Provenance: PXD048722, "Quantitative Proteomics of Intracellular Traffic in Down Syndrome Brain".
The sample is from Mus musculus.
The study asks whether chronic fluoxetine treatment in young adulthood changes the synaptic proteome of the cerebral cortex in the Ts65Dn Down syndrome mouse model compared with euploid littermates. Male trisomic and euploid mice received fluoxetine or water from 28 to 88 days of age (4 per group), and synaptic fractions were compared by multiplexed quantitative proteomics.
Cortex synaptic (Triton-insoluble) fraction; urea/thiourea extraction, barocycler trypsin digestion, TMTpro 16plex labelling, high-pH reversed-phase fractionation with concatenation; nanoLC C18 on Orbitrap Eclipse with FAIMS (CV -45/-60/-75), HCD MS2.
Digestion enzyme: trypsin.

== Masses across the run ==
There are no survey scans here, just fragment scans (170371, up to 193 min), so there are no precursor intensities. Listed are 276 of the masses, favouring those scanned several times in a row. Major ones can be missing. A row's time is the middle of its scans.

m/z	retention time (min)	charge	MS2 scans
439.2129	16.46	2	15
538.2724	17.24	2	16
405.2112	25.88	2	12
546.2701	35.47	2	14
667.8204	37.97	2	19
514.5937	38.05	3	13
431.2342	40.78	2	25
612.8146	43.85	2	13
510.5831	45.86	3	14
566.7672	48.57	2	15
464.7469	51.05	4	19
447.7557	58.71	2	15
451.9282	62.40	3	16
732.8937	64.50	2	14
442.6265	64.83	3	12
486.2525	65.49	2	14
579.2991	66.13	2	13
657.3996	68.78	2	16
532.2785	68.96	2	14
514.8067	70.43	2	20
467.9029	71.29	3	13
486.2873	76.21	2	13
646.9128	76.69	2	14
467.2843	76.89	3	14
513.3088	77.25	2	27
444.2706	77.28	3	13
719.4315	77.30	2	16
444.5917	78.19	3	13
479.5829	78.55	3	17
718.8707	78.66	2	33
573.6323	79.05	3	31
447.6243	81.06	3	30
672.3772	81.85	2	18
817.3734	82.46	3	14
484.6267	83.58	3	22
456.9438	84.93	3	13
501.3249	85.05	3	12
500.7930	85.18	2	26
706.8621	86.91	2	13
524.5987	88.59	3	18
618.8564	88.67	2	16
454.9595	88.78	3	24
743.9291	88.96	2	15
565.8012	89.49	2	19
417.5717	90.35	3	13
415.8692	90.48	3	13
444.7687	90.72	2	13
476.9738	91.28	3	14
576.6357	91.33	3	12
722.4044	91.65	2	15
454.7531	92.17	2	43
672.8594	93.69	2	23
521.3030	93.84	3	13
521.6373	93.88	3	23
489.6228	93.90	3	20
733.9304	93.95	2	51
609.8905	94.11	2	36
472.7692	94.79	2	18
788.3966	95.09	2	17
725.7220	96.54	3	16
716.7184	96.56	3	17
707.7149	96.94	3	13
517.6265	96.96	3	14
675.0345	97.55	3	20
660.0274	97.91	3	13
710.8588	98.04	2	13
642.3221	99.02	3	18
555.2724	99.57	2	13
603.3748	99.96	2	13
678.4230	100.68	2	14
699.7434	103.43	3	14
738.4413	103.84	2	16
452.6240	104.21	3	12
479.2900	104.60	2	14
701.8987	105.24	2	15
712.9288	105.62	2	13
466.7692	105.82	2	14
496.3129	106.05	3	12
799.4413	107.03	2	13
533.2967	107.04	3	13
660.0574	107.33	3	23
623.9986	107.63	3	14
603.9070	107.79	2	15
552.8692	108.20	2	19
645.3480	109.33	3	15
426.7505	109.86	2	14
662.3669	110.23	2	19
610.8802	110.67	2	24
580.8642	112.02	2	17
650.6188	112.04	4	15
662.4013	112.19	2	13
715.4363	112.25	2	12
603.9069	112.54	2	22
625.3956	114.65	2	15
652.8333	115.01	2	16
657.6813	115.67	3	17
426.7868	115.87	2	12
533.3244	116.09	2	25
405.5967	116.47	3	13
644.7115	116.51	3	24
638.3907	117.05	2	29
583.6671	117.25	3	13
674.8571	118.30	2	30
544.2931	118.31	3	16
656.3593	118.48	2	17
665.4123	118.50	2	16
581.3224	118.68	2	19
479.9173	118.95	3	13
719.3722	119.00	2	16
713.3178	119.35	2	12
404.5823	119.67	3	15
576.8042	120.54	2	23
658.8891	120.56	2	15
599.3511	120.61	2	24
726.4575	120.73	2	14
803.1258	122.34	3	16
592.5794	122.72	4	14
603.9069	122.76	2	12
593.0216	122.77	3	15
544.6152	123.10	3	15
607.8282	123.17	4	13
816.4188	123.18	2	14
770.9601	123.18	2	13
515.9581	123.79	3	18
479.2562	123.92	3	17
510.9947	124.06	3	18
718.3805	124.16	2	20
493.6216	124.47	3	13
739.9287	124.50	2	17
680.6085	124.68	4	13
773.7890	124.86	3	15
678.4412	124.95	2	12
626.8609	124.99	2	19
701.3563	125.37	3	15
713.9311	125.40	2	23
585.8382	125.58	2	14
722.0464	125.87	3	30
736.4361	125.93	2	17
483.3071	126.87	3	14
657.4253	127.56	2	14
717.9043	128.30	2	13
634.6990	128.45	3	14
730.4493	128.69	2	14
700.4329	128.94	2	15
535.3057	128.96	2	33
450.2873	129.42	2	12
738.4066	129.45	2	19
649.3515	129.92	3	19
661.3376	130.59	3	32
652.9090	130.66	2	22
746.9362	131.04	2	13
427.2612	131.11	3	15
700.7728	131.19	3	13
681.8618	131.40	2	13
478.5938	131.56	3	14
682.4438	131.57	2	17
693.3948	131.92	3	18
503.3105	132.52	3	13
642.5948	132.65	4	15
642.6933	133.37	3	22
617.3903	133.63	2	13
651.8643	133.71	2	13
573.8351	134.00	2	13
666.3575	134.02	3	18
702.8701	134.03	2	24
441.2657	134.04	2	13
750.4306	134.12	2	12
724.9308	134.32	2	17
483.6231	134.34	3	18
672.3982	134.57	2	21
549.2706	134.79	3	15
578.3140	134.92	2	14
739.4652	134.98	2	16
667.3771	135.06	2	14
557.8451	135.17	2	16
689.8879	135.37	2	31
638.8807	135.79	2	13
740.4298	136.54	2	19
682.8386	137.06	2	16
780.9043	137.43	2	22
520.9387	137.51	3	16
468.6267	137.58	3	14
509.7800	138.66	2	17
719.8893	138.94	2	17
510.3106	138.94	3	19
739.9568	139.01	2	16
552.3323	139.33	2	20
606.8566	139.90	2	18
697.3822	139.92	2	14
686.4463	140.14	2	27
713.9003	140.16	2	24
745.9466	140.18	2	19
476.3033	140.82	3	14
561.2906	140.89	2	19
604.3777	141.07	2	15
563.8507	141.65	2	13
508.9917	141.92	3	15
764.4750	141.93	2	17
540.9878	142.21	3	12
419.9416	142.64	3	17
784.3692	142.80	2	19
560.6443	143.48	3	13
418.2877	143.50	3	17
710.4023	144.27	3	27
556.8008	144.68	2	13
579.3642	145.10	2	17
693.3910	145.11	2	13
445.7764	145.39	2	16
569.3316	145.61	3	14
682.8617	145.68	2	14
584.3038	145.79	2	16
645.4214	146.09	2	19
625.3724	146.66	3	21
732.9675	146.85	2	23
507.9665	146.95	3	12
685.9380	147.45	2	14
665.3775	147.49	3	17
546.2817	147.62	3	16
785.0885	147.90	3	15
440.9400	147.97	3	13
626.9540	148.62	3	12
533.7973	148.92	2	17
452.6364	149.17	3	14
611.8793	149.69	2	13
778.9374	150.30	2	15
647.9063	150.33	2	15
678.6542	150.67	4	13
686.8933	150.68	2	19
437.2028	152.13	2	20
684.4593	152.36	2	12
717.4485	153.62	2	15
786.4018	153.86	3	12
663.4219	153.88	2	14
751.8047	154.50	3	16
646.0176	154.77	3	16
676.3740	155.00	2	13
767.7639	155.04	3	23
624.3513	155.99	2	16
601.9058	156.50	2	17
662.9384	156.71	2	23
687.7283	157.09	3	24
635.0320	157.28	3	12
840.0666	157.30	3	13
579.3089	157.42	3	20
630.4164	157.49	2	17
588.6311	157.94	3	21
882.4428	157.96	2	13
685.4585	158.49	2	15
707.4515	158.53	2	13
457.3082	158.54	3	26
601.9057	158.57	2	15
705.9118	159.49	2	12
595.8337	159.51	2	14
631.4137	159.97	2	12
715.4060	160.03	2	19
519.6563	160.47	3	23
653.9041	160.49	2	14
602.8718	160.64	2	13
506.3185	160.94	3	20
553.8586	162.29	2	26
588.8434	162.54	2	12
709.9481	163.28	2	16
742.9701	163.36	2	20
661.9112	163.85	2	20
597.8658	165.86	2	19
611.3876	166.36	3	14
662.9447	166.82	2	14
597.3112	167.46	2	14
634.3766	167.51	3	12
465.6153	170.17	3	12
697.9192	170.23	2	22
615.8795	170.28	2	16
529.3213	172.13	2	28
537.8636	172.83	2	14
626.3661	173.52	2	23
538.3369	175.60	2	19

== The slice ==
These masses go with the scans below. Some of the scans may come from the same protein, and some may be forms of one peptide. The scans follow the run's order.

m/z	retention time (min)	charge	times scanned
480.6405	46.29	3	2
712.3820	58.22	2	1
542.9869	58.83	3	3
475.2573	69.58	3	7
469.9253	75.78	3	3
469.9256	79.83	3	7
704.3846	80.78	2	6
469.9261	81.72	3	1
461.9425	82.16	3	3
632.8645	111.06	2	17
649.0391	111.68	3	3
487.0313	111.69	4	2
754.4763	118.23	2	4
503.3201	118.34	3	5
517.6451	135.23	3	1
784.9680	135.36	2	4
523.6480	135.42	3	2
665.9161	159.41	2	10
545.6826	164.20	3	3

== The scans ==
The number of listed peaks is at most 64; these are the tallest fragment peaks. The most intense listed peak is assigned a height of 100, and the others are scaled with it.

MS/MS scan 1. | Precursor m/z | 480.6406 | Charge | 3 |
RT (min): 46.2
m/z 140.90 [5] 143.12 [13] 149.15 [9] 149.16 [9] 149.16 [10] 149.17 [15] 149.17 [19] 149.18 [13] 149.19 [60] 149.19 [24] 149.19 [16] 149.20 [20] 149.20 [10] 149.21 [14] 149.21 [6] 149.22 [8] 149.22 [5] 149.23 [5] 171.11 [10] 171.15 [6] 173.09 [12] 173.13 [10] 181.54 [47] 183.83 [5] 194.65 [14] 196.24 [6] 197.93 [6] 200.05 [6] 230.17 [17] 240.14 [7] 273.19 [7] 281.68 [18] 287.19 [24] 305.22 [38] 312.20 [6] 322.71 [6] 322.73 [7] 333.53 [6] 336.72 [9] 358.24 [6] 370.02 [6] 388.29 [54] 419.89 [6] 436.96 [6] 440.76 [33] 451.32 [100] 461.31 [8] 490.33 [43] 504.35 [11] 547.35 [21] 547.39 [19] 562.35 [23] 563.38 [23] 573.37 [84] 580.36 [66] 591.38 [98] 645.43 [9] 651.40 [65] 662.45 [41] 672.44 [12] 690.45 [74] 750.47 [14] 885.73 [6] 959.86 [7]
What each peak is:
451.32,y1 +K(+304.21)
580.36,y2 +E
651.40,y3 +A
750.47,y4 +V
490.33,b2 +K(+304.21)G
591.38,b3 +T
690.45,b4 +V
562.35,y2-H2O
281.68,y2-H2O++
573.37,b3-H2O
287.19,b3-H2O++
672.44,b4-H2O
336.72,b4-H2O++
563.38,a3
662.45,a4
143.12,VA-CO internal
171.11,VA internal
305.22,intact tag
Match: K(+304.21)GTVVAEK(+304.21) [95%]
Source protein: Coronin-1A (Coro1a, O89053)

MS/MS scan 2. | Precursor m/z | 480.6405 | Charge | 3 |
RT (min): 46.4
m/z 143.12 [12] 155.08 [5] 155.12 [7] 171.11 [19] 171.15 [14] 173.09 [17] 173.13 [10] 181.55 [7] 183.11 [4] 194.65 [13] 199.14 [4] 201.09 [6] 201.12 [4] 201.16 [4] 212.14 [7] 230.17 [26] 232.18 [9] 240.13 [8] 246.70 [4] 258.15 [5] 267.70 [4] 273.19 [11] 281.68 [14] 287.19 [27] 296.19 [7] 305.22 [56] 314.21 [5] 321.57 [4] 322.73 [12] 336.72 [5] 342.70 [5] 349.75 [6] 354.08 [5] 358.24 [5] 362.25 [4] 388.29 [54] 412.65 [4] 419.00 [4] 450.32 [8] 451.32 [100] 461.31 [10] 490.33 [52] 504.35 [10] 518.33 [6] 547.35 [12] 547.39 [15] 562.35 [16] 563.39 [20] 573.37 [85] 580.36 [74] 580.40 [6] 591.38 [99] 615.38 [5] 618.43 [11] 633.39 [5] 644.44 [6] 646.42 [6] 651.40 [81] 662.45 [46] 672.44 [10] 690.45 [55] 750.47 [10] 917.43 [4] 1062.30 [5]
Same precursor as scan 1 and at about the same time. Shared peaks include that scan's b2, b3, b4, y1, y2, y3 and y4.
What each peak is:
451.32,y1 +K(+304.21)
580.36,y2 +E
651.40,y3 +A
750.47,y4 +V
490.33,b2 +K(+304.21)G
591.38,b3 +T
296.19,b3++
690.45,b4 +V
562.35,y2-H2O
281.68,y2-H2O++
633.39,y3-H2O
573.37,b3-H2O
287.19,b3-H2O++
672.44,b4-H2O
336.72,b4-H2O++
563.39,a3
662.45,a4
143.12,VA-CO internal
171.11,VA internal
171.15,VV-CO internal
173.09,AE-CO internal
173.13,TV-CO internal
183.11,TV-H2O internal
199.14,VV internal
201.09,AE internal
201.12,TV internal
240.13,GTV-H2O internal
258.15,GTV internal
305.22,intact tag
Match: K(+304.21)GTVVAEK(+304.21) [95%]
Source protein: Coronin-1A (Coro1a, O89053)

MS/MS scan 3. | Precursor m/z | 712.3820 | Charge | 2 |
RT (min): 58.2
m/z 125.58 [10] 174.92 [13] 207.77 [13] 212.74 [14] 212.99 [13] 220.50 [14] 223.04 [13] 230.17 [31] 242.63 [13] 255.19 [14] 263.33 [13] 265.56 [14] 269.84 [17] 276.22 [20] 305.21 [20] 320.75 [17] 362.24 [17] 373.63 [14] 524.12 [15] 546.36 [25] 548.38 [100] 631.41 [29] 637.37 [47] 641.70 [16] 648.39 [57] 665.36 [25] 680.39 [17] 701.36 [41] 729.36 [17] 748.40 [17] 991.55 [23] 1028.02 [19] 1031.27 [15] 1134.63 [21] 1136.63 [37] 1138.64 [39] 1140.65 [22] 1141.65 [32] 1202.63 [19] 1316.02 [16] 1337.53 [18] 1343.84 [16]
What each peak is:
548.38,y2 +PK(+304.21)
362.24,b1 +(+304.21)-G
729.36,b4 +M(+15.99)GY
631.41,y3-CH4SO
665.36,b4-CH4SO
701.36,a4
305.21,intact tag
Match: (+304.21)-GM(+15.99)GYM(+15.99)PK(+304.21) [90%]
Source protein: Coronin-1A (Coro1a, O89053) (or a close relative)

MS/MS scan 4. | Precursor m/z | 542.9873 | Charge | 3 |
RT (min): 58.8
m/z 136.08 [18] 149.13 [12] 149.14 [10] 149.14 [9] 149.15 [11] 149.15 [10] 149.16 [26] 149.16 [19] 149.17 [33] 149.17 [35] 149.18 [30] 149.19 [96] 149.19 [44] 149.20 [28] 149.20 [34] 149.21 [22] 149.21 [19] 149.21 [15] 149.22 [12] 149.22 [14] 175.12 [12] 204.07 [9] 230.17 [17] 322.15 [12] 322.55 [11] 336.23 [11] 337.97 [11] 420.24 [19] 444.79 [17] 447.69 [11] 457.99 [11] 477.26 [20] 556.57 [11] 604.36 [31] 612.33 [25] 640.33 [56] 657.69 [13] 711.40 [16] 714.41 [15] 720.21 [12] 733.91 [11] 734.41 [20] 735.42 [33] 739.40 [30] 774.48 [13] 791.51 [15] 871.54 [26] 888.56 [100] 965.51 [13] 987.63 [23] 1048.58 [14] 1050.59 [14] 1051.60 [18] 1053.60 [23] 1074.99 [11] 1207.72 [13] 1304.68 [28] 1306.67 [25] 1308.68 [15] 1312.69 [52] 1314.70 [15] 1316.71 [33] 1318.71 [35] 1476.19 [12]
What each peak is:
175.12,y1 +R
791.51,y4 +PK(+304.21)S
888.56,y5 +P
444.79,y5++
987.63,y6 +V
1207.72,y8 +GY
604.36,y8++
420.24,b1 +(+304.21)-D
477.26,b2 +G
640.33,b3 +Y
739.40,b4 +V
774.48,y4-NH3
871.54,y5-NH3
612.33,a3
711.40,a4
136.08,immonium Y
Match: (+304.21)-DGYVPPK(+304.21)SR [99%]
Source protein: Coronin-1A (Coro1a, O89053)

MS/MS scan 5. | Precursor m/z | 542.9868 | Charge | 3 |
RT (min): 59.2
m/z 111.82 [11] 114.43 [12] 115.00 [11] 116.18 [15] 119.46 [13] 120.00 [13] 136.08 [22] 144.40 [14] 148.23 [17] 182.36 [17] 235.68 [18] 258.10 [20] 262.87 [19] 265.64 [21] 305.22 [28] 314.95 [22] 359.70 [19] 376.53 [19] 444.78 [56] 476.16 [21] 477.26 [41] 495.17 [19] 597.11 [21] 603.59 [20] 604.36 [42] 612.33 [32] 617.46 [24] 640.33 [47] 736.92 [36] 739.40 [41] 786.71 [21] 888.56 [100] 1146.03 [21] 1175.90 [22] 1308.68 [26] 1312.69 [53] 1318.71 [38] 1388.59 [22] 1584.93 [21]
The same precursor as scan 4 and at about the same time. Shared peaks include that scan's b2, b3, b4, y5, y5++ and y8++.
What each peak is:
888.56,y5
444.78,y5++
604.36,y8++ +GYV
477.26,b2 +(+304.21)-DG
640.33,b3 +Y
739.40,b4 +V
612.33,a3
136.08,immonium Y
305.22,intact tag
Match: (+304.21)-DGYVPPK(+304.21)SR [95%]
Source protein: Coronin-1A (Coro1a, O89053)

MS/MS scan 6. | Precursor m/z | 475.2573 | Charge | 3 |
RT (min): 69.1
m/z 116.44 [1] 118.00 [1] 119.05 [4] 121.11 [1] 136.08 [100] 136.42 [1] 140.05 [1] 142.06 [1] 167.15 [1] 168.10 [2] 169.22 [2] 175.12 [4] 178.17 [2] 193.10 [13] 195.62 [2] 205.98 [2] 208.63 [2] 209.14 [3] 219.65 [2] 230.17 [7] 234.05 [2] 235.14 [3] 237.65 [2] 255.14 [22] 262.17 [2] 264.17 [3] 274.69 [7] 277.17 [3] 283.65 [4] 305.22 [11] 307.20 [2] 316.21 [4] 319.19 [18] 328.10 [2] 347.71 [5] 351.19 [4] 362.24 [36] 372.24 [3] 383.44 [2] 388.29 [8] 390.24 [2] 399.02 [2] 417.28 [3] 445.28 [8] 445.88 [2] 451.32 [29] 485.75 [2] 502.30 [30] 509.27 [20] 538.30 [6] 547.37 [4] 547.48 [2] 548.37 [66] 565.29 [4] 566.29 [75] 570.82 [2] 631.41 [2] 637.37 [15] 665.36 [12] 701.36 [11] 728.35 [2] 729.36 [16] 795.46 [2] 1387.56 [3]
Same neutral mass as scan 3, at another charge, but 11 min later. The peaks in common include that scan's b1, b4 and y2.
What each peak is:
451.32,y1 +K(+304.21)
548.37,y2 +P
274.69,y2++
362.24,b1 +(+304.21)-G
509.27,b2 +M(+15.99)
566.29,b3 +G
729.36,b4 +Y
631.41,y3-CH4SO
445.28,b2-CH4SO
502.30,b3-CH4SO
665.36,b4-CH4SO
538.30,a3
701.36,a4
136.08,immonium Y
305.22,intact tag
Match: (+304.21)-GM(+15.99)GYM(+15.99)PK(+304.21) [99%]
Source protein: Coronin-1A (Coro1a, O89053) (or a close relative)

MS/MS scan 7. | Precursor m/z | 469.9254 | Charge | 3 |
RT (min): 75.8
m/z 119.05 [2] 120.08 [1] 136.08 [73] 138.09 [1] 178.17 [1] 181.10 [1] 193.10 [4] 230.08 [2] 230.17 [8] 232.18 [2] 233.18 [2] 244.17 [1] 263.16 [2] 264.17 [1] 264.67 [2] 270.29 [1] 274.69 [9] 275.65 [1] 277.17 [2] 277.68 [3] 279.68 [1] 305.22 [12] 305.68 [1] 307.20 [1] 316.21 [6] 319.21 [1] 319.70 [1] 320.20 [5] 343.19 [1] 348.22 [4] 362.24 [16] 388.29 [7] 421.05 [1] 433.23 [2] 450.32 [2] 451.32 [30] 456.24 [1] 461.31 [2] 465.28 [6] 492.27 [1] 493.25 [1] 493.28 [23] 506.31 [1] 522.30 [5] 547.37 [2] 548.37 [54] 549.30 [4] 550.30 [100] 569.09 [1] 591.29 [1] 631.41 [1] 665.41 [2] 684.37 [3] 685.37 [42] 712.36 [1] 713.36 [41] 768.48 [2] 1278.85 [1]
Compared with scan 3, this peptide measures about 16.00 Da lighter. Recurring here: scan 3's b1 and y2. Moved by the same mass: scan 3's b4 to 713.36.
What each peak is:
451.32,y1 +K(+304.21)
548.37,y2 +P
274.69,y2++
362.24,b1 +(+304.21)-G
493.28,b2 +M
550.30,b3 +G
713.36,b4 +Y
631.41,y3-CH4SO
465.28,a2
522.30,a3
685.37,a4
136.08,immonium Y
305.22,intact tag
Match: (+304.21)-GMGYM(+15.99)PK(+304.21) [99%]
Source protein: Coronin-1A (Coro1a, O89053) (or a close relative)

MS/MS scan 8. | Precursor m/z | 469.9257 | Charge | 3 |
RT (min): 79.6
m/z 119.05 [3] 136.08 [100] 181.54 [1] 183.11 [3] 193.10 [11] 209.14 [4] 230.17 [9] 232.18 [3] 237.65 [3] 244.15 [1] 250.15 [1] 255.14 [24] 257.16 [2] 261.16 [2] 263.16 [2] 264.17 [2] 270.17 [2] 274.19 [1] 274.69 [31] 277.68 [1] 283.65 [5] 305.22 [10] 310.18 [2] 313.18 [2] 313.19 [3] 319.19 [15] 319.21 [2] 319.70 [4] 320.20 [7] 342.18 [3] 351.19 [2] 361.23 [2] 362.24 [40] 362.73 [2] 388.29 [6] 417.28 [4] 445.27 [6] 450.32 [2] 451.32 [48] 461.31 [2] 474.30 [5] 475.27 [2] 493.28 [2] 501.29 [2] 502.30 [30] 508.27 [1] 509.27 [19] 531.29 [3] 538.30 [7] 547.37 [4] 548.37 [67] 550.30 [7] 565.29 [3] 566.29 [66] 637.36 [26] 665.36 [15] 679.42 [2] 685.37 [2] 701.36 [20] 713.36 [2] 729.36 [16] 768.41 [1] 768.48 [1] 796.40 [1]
Same precursor as scan 7, but 4 min later. A modification may sit on another residue here, which would move the fragments between the two sites. The peaks in common include scan 7's b1, y1, y2 and y2++.
What each peak is:
451.32,y1 +K(+304.21)
548.37,y2 +P
274.69,y2++
679.42,y3 +M
362.24,b1 +(+304.21)-G
509.27,b2 +M(+15.99)
566.29,b3 +G
729.36,b4 +Y
445.27,b2-CH4SO
502.30,b3-CH4SO
665.36,b4-CH4SO
796.40,b5-CH4SO
538.30,a3
701.36,a4
136.08,immonium Y
305.22,intact tag
Match: (+304.21)-GM(+15.99)GYMPK(+304.21) [98%]
Source protein: Coronin-1A (Coro1a, O89053) (or a close relative)

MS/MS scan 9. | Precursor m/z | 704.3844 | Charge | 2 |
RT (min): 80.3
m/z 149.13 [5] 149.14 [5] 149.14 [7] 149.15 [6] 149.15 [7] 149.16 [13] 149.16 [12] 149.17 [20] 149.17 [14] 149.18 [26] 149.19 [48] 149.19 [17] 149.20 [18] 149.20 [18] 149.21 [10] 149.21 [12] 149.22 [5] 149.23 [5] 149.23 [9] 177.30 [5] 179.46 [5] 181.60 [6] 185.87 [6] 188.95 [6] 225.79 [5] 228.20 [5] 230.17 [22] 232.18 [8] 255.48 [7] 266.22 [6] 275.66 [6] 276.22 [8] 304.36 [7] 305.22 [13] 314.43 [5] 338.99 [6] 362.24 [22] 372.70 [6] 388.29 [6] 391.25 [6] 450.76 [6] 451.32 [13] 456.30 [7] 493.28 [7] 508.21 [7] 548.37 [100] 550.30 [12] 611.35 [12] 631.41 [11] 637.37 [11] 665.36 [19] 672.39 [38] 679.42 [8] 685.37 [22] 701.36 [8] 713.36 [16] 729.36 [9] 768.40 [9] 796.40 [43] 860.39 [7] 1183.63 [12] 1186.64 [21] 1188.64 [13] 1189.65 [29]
Same neutral mass as scan 7, at another charge, but 5 min later. Shared peaks include scan 7's b1, b2, b3, b4, y1 and y2.
What each peak is:
451.32,y1 +K(+304.21)
548.37,y2 +P
362.24,b1 +(+304.21)-G
493.28,b2 +M
550.30,b3 +G
713.36,b4 +Y
860.39,b5 +M(+15.99)
631.41,y3-CH4SO
796.40,b5-CH4SO
685.37,a4
672.39,precursor-CH4SO++
305.22,intact tag
Match: (+304.21)-GMGYM(+15.99)PK(+304.21) [98%]
Source protein: Coronin-1A (Coro1a, O89053) (or a close relative)

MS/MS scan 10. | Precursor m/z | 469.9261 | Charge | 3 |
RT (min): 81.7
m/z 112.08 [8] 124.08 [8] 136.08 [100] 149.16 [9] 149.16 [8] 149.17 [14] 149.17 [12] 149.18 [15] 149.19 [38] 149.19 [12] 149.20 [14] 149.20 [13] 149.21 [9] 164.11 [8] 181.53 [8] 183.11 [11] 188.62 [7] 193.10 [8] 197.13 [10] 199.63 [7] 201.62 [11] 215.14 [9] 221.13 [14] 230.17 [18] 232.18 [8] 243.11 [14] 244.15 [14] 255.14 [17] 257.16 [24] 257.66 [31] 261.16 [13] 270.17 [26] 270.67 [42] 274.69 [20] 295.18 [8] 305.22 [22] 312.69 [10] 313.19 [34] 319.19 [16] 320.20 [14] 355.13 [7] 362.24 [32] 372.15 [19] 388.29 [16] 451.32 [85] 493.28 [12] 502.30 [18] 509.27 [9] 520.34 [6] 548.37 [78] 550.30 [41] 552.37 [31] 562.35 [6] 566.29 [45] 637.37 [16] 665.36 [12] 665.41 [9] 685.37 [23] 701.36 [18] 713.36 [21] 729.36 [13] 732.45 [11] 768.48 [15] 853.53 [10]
Same precursor as scan 8, but 2 min later. Shared peaks include scan 8's b1, b2, b3, b4, y1, y2 and y2++.
What each peak is:
451.32,y1 +K(+304.21)
548.37,y2 +P
274.69,y2++
362.24,b1 +(+304.21)-G
509.27,b2 +M(+15.99)
566.29,b3 +G
729.36,b4 +Y
502.30,b3-CH4SO
665.36,b4-CH4SO
701.36,a4
136.08,immonium Y
305.22,intact tag
Match: (+304.21)-GM(+15.99)GYMPK(+304.21) [60%]; (+304.21)-GMGYM(+15.99)PK(+304.21) [40%]
The fragments leave the site open.
Source protein: Coronin-1A (Coro1a, O89053) (or a close relative)

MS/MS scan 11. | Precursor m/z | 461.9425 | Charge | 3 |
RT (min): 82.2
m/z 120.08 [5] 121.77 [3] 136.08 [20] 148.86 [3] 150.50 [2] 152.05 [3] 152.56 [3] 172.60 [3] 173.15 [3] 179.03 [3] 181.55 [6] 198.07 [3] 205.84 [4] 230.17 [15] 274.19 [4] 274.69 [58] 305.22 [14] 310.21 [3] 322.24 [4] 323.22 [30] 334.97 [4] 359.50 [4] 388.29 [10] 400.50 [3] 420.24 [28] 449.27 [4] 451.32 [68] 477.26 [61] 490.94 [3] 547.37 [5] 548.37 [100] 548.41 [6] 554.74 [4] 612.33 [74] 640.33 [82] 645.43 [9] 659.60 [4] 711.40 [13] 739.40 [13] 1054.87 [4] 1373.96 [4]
Relative to scan 5, this peptide measures about 243.13 Da lighter. The peaks in common include scan 5's b2, b3 and b4. Shifted by that mass, divided by the ion's charge: that scan's y5 to 645.43 (y3 here), y5++ to 323.22 (y3++ here).
What each peak is:
451.32,y1 +K(+304.21)
548.37,y2 +P
274.69,y2++
645.43,y3 +P
323.22,y3++
420.24,b1 +(+304.21)-D
477.26,b2 +G
640.33,b3 +Y
739.40,b4 +V
449.27,a2
612.33,a3
711.40,a4
136.08,immonium Y
305.22,intact tag
Match: (+304.21)-DGYVPPK(+304.21) [99%]
Source protein: Coronin-1A (Coro1a, O89053)

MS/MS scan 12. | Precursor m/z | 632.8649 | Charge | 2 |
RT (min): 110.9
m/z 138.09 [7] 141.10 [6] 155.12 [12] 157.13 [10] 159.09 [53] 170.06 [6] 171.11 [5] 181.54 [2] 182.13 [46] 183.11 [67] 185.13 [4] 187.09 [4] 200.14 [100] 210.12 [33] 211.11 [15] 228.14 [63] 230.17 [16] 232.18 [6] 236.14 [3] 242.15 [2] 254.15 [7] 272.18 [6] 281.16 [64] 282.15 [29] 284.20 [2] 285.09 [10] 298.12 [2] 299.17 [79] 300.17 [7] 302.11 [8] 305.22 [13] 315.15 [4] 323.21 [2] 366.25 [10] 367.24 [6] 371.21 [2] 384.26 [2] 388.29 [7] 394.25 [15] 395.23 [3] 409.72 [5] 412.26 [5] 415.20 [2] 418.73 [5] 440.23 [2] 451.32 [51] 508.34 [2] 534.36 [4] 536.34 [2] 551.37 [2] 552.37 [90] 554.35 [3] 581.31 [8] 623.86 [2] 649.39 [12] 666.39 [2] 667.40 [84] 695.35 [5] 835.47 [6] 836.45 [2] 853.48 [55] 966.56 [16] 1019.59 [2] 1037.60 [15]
What each peak is:
451.32,y1 +K(+304.21)
552.37,y2 +T
667.40,y3 +D
853.48,y4 +W
966.56,y5 +L
1037.60,y6 +A
228.14,b2 +QV
299.17,b3 +A
412.26,b4 +L
534.36,y2-H2O
649.39,y3-H2O
835.47,y4-H2O
836.45,y4-NH3
418.73,y4-NH3++
1019.59,y6-H2O
210.12,b2-H2O
211.11,b2-NH3
281.16,b3-H2O
282.15,b3-NH3
394.25,b4-H2O
395.23,b4-NH3
581.31,b5-NH3
695.35,b6-H2O
200.14,a2
384.26,a4
623.86,precursor-H2O++
157.13,AL-CO internal
171.11,VA internal
185.13,AL internal
272.18,LW-CO internal
284.20,VAL internal
300.17,LW internal
302.11,WD internal
371.21,ALW internal
415.20,LWD internal
159.09,immonium W
305.22,intact tag
Match: QVALWDTK(+304.21) [99%]
Source protein: Coronin-1A (Coro1a, O89053)

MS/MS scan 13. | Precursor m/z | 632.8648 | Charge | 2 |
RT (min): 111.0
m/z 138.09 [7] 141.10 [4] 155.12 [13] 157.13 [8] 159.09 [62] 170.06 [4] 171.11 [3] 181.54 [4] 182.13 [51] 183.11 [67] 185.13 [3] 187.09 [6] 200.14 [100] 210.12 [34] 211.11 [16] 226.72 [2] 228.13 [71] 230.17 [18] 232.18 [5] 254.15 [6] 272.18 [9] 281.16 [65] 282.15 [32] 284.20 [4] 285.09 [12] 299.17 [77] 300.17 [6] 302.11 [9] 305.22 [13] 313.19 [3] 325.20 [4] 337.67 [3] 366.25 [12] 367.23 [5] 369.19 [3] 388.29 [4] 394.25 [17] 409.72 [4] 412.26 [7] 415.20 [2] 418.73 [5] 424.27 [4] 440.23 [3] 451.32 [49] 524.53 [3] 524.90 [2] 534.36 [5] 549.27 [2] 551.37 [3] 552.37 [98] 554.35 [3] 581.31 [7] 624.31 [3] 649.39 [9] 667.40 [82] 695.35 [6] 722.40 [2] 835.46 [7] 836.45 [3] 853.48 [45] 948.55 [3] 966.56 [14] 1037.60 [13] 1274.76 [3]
The same precursor as scan 12 and at about the same time. Recurring here: that scan's b3, b4, y1, y2, y3, y4, y5 and y6.
What each peak is:
451.32,y1 +K(+304.21)
552.37,y2 +T
667.40,y3 +D
853.48,y4 +W
966.56,y5 +L
1037.60,y6 +A
228.13,b2 +QV
299.17,b3 +A
412.26,b4 +L
534.36,y2-H2O
649.39,y3-H2O
835.46,y4-H2O
836.45,y4-NH3
418.73,y4-NH3++
948.55,y5-H2O
210.12,b2-H2O
211.11,b2-NH3
281.16,b3-H2O
282.15,b3-NH3
394.25,b4-H2O
581.31,b5-NH3
695.35,b6-H2O
200.14,a2
157.13,AL-CO internal
171.11,VA internal
185.13,AL internal
272.18,LW-CO internal
284.20,VAL internal
300.17,LW internal
302.11,WD internal
415.20,LWD internal
159.09,immonium W
305.22,intact tag
Match: QVALWDTK(+304.21) [99%]
Source protein: Coronin-1A (Coro1a, O89053)

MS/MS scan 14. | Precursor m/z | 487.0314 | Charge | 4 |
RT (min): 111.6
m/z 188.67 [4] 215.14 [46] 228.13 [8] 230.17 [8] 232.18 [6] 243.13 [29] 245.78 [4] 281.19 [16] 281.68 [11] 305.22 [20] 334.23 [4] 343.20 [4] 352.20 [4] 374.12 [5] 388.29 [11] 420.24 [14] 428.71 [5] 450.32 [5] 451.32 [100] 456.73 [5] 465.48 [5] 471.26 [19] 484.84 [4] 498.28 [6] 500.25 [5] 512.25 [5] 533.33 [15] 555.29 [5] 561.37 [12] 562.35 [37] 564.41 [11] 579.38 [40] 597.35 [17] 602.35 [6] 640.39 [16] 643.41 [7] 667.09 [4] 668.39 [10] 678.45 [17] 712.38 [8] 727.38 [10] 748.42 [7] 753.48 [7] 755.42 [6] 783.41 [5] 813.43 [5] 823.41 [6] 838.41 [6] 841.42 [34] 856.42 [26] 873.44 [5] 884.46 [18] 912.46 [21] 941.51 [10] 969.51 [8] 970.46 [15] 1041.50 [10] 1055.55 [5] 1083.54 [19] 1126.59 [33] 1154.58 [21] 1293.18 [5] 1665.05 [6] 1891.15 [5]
What each peak is:
451.32,y1 +K(+304.21)
579.38,y2 +Q
678.45,y3 +V
243.13,b2 +LE
856.42,b7
428.71,b7++
969.51,b8 +L
1083.54,b9 +N
1154.58,b10 +A
561.37,y2-H2O
562.35,y2-NH3
281.68,y2-NH3++
838.41,b7-H2O
215.14,a2
941.51,a8
1055.55,a9
1126.59,a10
228.13,NL internal
374.12,EED internal
498.28,RNLN internal
500.25,EDVR internal
305.22,intact tag
Match: LEEDVRNLNAIVQK(+304.21) [99%]
Source protein: Coronin-1A (Coro1a, O89053)

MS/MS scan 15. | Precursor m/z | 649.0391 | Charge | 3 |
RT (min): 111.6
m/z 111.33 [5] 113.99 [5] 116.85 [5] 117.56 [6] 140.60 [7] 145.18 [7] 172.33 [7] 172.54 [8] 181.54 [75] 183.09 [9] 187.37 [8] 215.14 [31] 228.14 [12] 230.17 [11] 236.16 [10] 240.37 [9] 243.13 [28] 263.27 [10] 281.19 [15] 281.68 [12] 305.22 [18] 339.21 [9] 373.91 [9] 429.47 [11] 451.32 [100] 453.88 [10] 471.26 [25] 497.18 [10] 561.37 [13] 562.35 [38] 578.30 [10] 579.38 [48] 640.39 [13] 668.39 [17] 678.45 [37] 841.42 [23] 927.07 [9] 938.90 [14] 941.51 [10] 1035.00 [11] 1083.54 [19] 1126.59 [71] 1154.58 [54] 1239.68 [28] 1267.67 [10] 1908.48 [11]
The same neutral mass as scan 14, at another charge and at about the same time. Recurring here: scan 14's b2, b9, b10, y1, y2 and y3.
What each peak is:
451.32,y1 +K(+304.21)
579.38,y2 +Q
678.45,y3 +V
243.13,b2 +LE
1083.54,b9
1154.58,b10 +A
1267.67,b11 +I
561.37,y2-H2O
562.35,y2-NH3
281.68,y2-NH3++
215.14,a2
1126.59,a10
1239.68,a11
228.14,NL internal
305.22,intact tag
Match: LEEDVRNLNAIVQK(+304.21) [90%]
Source protein: Coronin-1A (Coro1a, O89053)

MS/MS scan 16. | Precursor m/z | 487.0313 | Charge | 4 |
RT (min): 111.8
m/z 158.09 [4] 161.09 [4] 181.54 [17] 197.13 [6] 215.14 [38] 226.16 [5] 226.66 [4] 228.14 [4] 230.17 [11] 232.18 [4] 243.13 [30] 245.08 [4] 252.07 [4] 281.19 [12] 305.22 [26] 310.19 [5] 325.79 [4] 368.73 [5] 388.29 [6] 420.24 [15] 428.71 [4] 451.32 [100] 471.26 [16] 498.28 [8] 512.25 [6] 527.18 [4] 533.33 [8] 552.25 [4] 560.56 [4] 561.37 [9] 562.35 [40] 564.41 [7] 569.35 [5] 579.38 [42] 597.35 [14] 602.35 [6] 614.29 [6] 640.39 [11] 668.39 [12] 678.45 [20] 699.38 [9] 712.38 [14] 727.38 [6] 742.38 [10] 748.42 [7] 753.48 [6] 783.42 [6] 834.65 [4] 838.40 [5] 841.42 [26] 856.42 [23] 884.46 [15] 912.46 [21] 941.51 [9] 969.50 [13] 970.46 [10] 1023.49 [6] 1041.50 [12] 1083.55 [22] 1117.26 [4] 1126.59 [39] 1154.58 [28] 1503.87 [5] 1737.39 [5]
The same precursor as scan 14 and at about the same time. Shared peaks include scan 14's b7, b7++, b8, b9, b10, y1, y2 and y3.
What each peak is:
451.32,y1 +K(+304.21)
226.16,y1++
579.38,y2 +Q
678.45,y3 +V
243.13,b2 +LE
742.38,b6
856.42,b7 +N
428.71,b7++
969.50,b8 +L
1083.55,b9 +N
1154.58,b10 +A
561.37,y2-H2O
562.35,y2-NH3
215.14,a2
941.51,a8
1126.59,a10
228.14,NL internal
245.08,ED internal
498.28,RNLN internal
305.22,intact tag
Match: LEEDVRNLNAIVQK(+304.21) [99%]
Source protein: Coronin-1A (Coro1a, O89053)

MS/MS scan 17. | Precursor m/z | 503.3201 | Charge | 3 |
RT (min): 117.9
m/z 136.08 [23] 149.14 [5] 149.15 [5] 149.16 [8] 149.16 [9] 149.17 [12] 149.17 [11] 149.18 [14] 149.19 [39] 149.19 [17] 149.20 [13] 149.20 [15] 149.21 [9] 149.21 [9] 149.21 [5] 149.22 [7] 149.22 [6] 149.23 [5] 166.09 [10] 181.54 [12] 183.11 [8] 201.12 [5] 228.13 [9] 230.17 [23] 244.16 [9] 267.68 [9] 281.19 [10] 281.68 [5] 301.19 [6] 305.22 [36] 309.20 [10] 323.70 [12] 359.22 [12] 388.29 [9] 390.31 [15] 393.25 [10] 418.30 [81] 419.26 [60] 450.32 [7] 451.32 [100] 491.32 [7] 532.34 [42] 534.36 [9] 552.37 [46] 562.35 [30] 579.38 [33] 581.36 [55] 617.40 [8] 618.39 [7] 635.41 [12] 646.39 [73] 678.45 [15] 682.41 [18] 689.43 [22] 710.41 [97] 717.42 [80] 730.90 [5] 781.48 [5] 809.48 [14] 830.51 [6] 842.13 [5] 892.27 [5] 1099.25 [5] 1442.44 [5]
Relative to scan 15, the neutral mass is about 437.16 Da lighter. Shared peaks include scan 15's y1, y2 and y3. Moved by the same mass: that scan's b9 to 646.39 (b3 here), b10 to 717.42 (b4 here), b11 to 830.51 (b5 here).
What each peak is:
451.32,y1 +K(+304.21)
579.38,y2 +Q
678.45,y3 +V
419.26,b1 +(+304.21)-N
532.34,b2 +L
646.39,b3 +N
717.42,b4 +A
830.51,b5 +I
562.35,y2-NH3
281.68,y2-NH3++
618.39,a3
689.43,a4
305.22,intact tag
Match: (+304.21)-NLNAIVQK(+304.21) [99%]
Source protein: Coronin-1A (Coro1a, O89053)

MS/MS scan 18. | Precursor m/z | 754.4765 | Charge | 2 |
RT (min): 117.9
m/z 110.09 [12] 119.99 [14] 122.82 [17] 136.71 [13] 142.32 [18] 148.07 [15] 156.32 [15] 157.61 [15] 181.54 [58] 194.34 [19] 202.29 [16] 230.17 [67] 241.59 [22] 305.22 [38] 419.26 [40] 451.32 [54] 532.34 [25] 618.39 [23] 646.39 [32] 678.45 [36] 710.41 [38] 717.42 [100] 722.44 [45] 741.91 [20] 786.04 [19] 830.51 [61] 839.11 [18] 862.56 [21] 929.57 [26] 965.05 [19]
Same neutral mass as scan 17, in a different charge state and at about the same time. Recurring here: that scan's b1, b2, b3, b4, b5, y1 and y3.
What each peak is:
451.32,y1 +K(+304.21)
678.45,y3 +VQ
862.56,y5 +AI
419.26,b1 +(+304.21)-N
532.34,b2 +L
646.39,b3 +N
717.42,b4 +A
830.51,b5 +I
929.57,b6 +V
618.39,a3
305.22,intact tag
Match: (+304.21)-NLNAIVQK(+304.21) [99%]
Source protein: Coronin-1A (Coro1a, O89053)

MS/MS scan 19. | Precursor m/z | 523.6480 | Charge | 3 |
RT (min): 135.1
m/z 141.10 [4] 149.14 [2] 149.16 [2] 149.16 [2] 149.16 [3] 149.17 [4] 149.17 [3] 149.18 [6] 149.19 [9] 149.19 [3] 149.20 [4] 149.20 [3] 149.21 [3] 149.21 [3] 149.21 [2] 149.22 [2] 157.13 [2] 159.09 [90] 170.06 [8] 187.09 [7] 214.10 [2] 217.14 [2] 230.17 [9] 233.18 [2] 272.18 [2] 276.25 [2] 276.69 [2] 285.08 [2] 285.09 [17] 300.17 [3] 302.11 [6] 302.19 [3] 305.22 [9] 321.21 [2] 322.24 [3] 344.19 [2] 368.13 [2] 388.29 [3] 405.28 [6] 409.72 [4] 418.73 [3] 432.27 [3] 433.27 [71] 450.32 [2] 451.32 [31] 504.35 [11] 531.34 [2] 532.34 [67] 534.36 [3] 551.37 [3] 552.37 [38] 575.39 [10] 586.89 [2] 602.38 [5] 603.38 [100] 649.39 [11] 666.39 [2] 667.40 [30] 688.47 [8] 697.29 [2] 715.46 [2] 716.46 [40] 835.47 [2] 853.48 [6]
Against scan 12, this peptide measures about 304.21 Da heavier. The peaks in common include scan 12's y1, y2, y3 and y4. Moved by the same mass: scan 12's b2 to 532.34, b3 to 603.38, b4 to 716.46.
What each peak is:
451.32,y1 +K(+304.21)
552.37,y2 +T
276.69,y2++
667.40,y3 +D
853.48,y4 +W
433.27,b1 +(+304.21)-Q
532.34,b2 +V
603.38,b3 +A
716.46,b4 +L
534.36,y2-H2O
649.39,y3-H2O
835.47,y4-H2O
418.73,y4-NH3++
405.28,a1
504.35,a2
575.39,a3
688.47,a4
272.18,LW-CO internal
300.17,LW internal
302.11,WD internal
159.09,immonium W
305.22,intact tag
Match: (+304.21)-QVALWDTK(+304.21) [99%]
Source protein: Coronin-1A (Coro1a, O89053)

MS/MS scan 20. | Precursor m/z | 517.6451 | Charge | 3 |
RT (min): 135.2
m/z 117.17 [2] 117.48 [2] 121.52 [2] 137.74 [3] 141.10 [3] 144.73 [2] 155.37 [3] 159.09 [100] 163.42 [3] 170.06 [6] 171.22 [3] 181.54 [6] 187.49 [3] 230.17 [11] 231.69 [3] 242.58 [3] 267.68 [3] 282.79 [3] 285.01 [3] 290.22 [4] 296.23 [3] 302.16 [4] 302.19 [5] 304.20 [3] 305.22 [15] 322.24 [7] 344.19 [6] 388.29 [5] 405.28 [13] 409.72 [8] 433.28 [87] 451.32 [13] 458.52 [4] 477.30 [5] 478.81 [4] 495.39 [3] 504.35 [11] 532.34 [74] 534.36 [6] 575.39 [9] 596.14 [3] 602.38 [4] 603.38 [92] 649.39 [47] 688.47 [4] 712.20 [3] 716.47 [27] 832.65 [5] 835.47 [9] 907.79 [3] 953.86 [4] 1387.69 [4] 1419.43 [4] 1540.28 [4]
Against scan 19, the neutral mass is about 18.01 Da lighter. Shared peaks include that scan's b1, b2, b3, b4 and y1. Moved by the same mass, divided by the ion's charge: that scan's y2 to 534.36, y2++ to 267.68, y3 to 649.39, y4 to 835.47.
What each peak is:
451.32,y1 +K(+304.21)
534.36,y2 +T(-18.01)
267.68,y2++
649.39,y3 +D
835.47,y4 +W
433.28,b1 +(+304.21)-Q
532.34,b2 +V
603.38,b3 +A
716.47,b4 +L
409.72,y4-NH3++
405.28,a1
504.35,a2
575.39,a3
688.47,a4
159.09,immonium W
305.22,intact tag
Match: (+304.21)-QVALWDT(-18.01)K(+304.21) [90%]
Source protein: Coronin-1A (Coro1a, O89053)

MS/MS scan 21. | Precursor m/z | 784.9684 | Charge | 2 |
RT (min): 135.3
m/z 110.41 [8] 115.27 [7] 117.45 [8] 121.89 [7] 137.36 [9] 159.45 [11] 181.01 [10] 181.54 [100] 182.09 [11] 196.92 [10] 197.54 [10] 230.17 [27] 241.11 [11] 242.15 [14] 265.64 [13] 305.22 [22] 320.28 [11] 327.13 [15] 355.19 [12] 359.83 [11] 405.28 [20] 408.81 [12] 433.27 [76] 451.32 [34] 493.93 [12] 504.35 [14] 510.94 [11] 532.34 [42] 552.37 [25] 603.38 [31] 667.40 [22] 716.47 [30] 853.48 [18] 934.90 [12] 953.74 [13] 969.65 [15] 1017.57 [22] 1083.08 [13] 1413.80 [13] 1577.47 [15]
Same neutral mass as scan 19, at another charge and at about the same time. Recurring here: that scan's b1, b2, b3, b4, y1, y2, y3 and y4.
What each peak is:
451.32,y1 +K(+304.21)
552.37,y2 +T
667.40,y3 +D
853.48,y4 +W
433.27,b1 +(+304.21)-Q
532.34,b2 +V
603.38,b3 +A
716.47,b4 +L
1017.57,b6 +WD
405.28,a1
504.35,a2
305.22,intact tag
Match: (+304.21)-QVALWDTK(+304.21) [99%]
Source protein: Coronin-1A (Coro1a, O89053)

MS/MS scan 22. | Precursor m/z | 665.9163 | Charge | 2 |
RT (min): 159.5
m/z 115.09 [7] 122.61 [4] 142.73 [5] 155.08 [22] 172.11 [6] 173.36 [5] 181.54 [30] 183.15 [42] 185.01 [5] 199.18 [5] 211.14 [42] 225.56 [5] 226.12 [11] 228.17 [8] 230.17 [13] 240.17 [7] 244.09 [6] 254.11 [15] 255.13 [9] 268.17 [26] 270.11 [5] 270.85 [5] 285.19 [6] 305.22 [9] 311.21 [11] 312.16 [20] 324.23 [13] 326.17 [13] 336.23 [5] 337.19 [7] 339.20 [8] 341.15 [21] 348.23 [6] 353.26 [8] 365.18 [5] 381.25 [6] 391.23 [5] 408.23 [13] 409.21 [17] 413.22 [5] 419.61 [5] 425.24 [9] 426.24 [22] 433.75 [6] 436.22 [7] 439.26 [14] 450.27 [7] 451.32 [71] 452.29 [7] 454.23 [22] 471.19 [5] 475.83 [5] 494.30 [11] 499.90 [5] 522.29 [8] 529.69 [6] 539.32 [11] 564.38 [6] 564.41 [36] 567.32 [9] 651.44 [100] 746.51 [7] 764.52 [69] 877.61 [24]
What each peak is:
451.32,y1 +K(+304.21)
564.41,y2 +L
651.44,y3 +S
764.52,y4 +I
877.61,y5 +L
244.09,b3 +DAG
341.15,b4 +P
454.23,b5 +L
567.32,b6 +L
746.51,y4-H2O
564.38,y8-NH3++
436.22,b5-H2O
426.24,a5
539.32,a6
155.08,GP internal
183.15,PL-CO internal
211.14,PL internal
226.12,AGP internal
268.17,GPL internal
324.23,PLL internal
339.20,AGPL internal
381.25,GPLL internal
305.22,intact tag
Match: DAGPLLISLK(+304.21) [99%]
Source protein: Coronin-1A (Coro1a, O89053)

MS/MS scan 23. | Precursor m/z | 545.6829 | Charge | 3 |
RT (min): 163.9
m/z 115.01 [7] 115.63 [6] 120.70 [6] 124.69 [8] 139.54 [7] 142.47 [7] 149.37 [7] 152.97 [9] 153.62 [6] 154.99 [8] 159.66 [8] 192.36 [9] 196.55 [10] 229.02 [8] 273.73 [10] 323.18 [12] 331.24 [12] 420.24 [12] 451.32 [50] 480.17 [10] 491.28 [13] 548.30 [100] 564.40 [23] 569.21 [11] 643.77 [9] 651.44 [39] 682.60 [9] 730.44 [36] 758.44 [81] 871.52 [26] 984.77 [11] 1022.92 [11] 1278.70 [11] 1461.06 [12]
Relative to scan 22, this peptide measures about 304.21 Da heavier. Shared peaks include scan 22's y1, y2 and y3. Shifted by that mass: scan 22's b3 to 548.30, b5 to 758.44, b6 to 871.52.
What each peak is:
451.32,y1 +K(+304.21)
564.40,y2 +L
651.44,y3 +S
420.24,b1 +(+304.21)-D
491.28,b2 +A
548.30,b3 +G
758.44,b5 +PL
871.52,b6 +L
730.44,a5
Match: (+304.21)-DAGPLLISLK(+304.21) [99%]
Source protein: Coronin-1A (Coro1a, O89053)

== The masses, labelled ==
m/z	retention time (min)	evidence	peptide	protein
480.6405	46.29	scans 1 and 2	K(+304.21)GTVVAEK(+304.21)	Coro1a
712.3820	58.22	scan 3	(+304.21)-GM(+15.99)GYM(+15.99)PK(+304.21)	Coro1a (or a close relative)
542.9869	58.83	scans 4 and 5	(+304.21)-DGYVPPK(+304.21)SR	Coro1a
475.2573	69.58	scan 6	(+304.21)-GM(+15.99)GYM(+15.99)PK(+304.21)	Coro1a (or a close relative)
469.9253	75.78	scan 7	(+304.21)-GMGYM(+15.99)PK(+304.21)	Coro1a (or a close relative)
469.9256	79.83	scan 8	(+304.21)-GM(+15.99)GYMPK(+304.21)	Coro1a (or a close relative)
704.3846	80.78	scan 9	(+304.21)-GMGYM(+15.99)PK(+304.21)	Coro1a (or a close relative)
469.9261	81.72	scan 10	(+304.21)-GM(+15.99)GYMPK(+304.21) (site uncertain)	Coro1a (or a close relative)
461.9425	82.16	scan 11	(+304.21)-DGYVPPK(+304.21)	Coro1a
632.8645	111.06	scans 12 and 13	QVALWDTK(+304.21)	Coro1a
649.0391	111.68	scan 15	LEEDVRNLNAIVQK(+304.21)	Coro1a
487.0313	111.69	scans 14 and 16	LEEDVRNLNAIVQK(+304.21)	Coro1a
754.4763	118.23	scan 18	(+304.21)-NLNAIVQK(+304.21)	Coro1a
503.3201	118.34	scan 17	(+304.21)-NLNAIVQK(+304.21)	Coro1a
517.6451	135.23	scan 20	(+304.21)-QVALWDT(-18.01)K(+304.21)	Coro1a
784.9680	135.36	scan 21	(+304.21)-QVALWDTK(+304.21)	Coro1a
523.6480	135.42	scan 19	(+304.21)-QVALWDTK(+304.21)	Coro1a
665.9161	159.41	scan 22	DAGPLLISLK(+304.21)	Coro1a
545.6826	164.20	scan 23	(+304.21)-DAGPLLISLK(+304.21)	Coro1a

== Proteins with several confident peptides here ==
- Scans 1, 2, 3, 4, 5, 6, 7, 8, 9, 10, 11, 12, 13, 14, 15, 16, 17, 18, 19, 20, 21, 22 and 23: 8 peptides of Coronin-1A (Coro1a, O89053). These scans cover residues 207-214, 246-253, 318-324, 384-402 and 433-446 of its 461 residues. 1 of the peptides could also come from a close relative.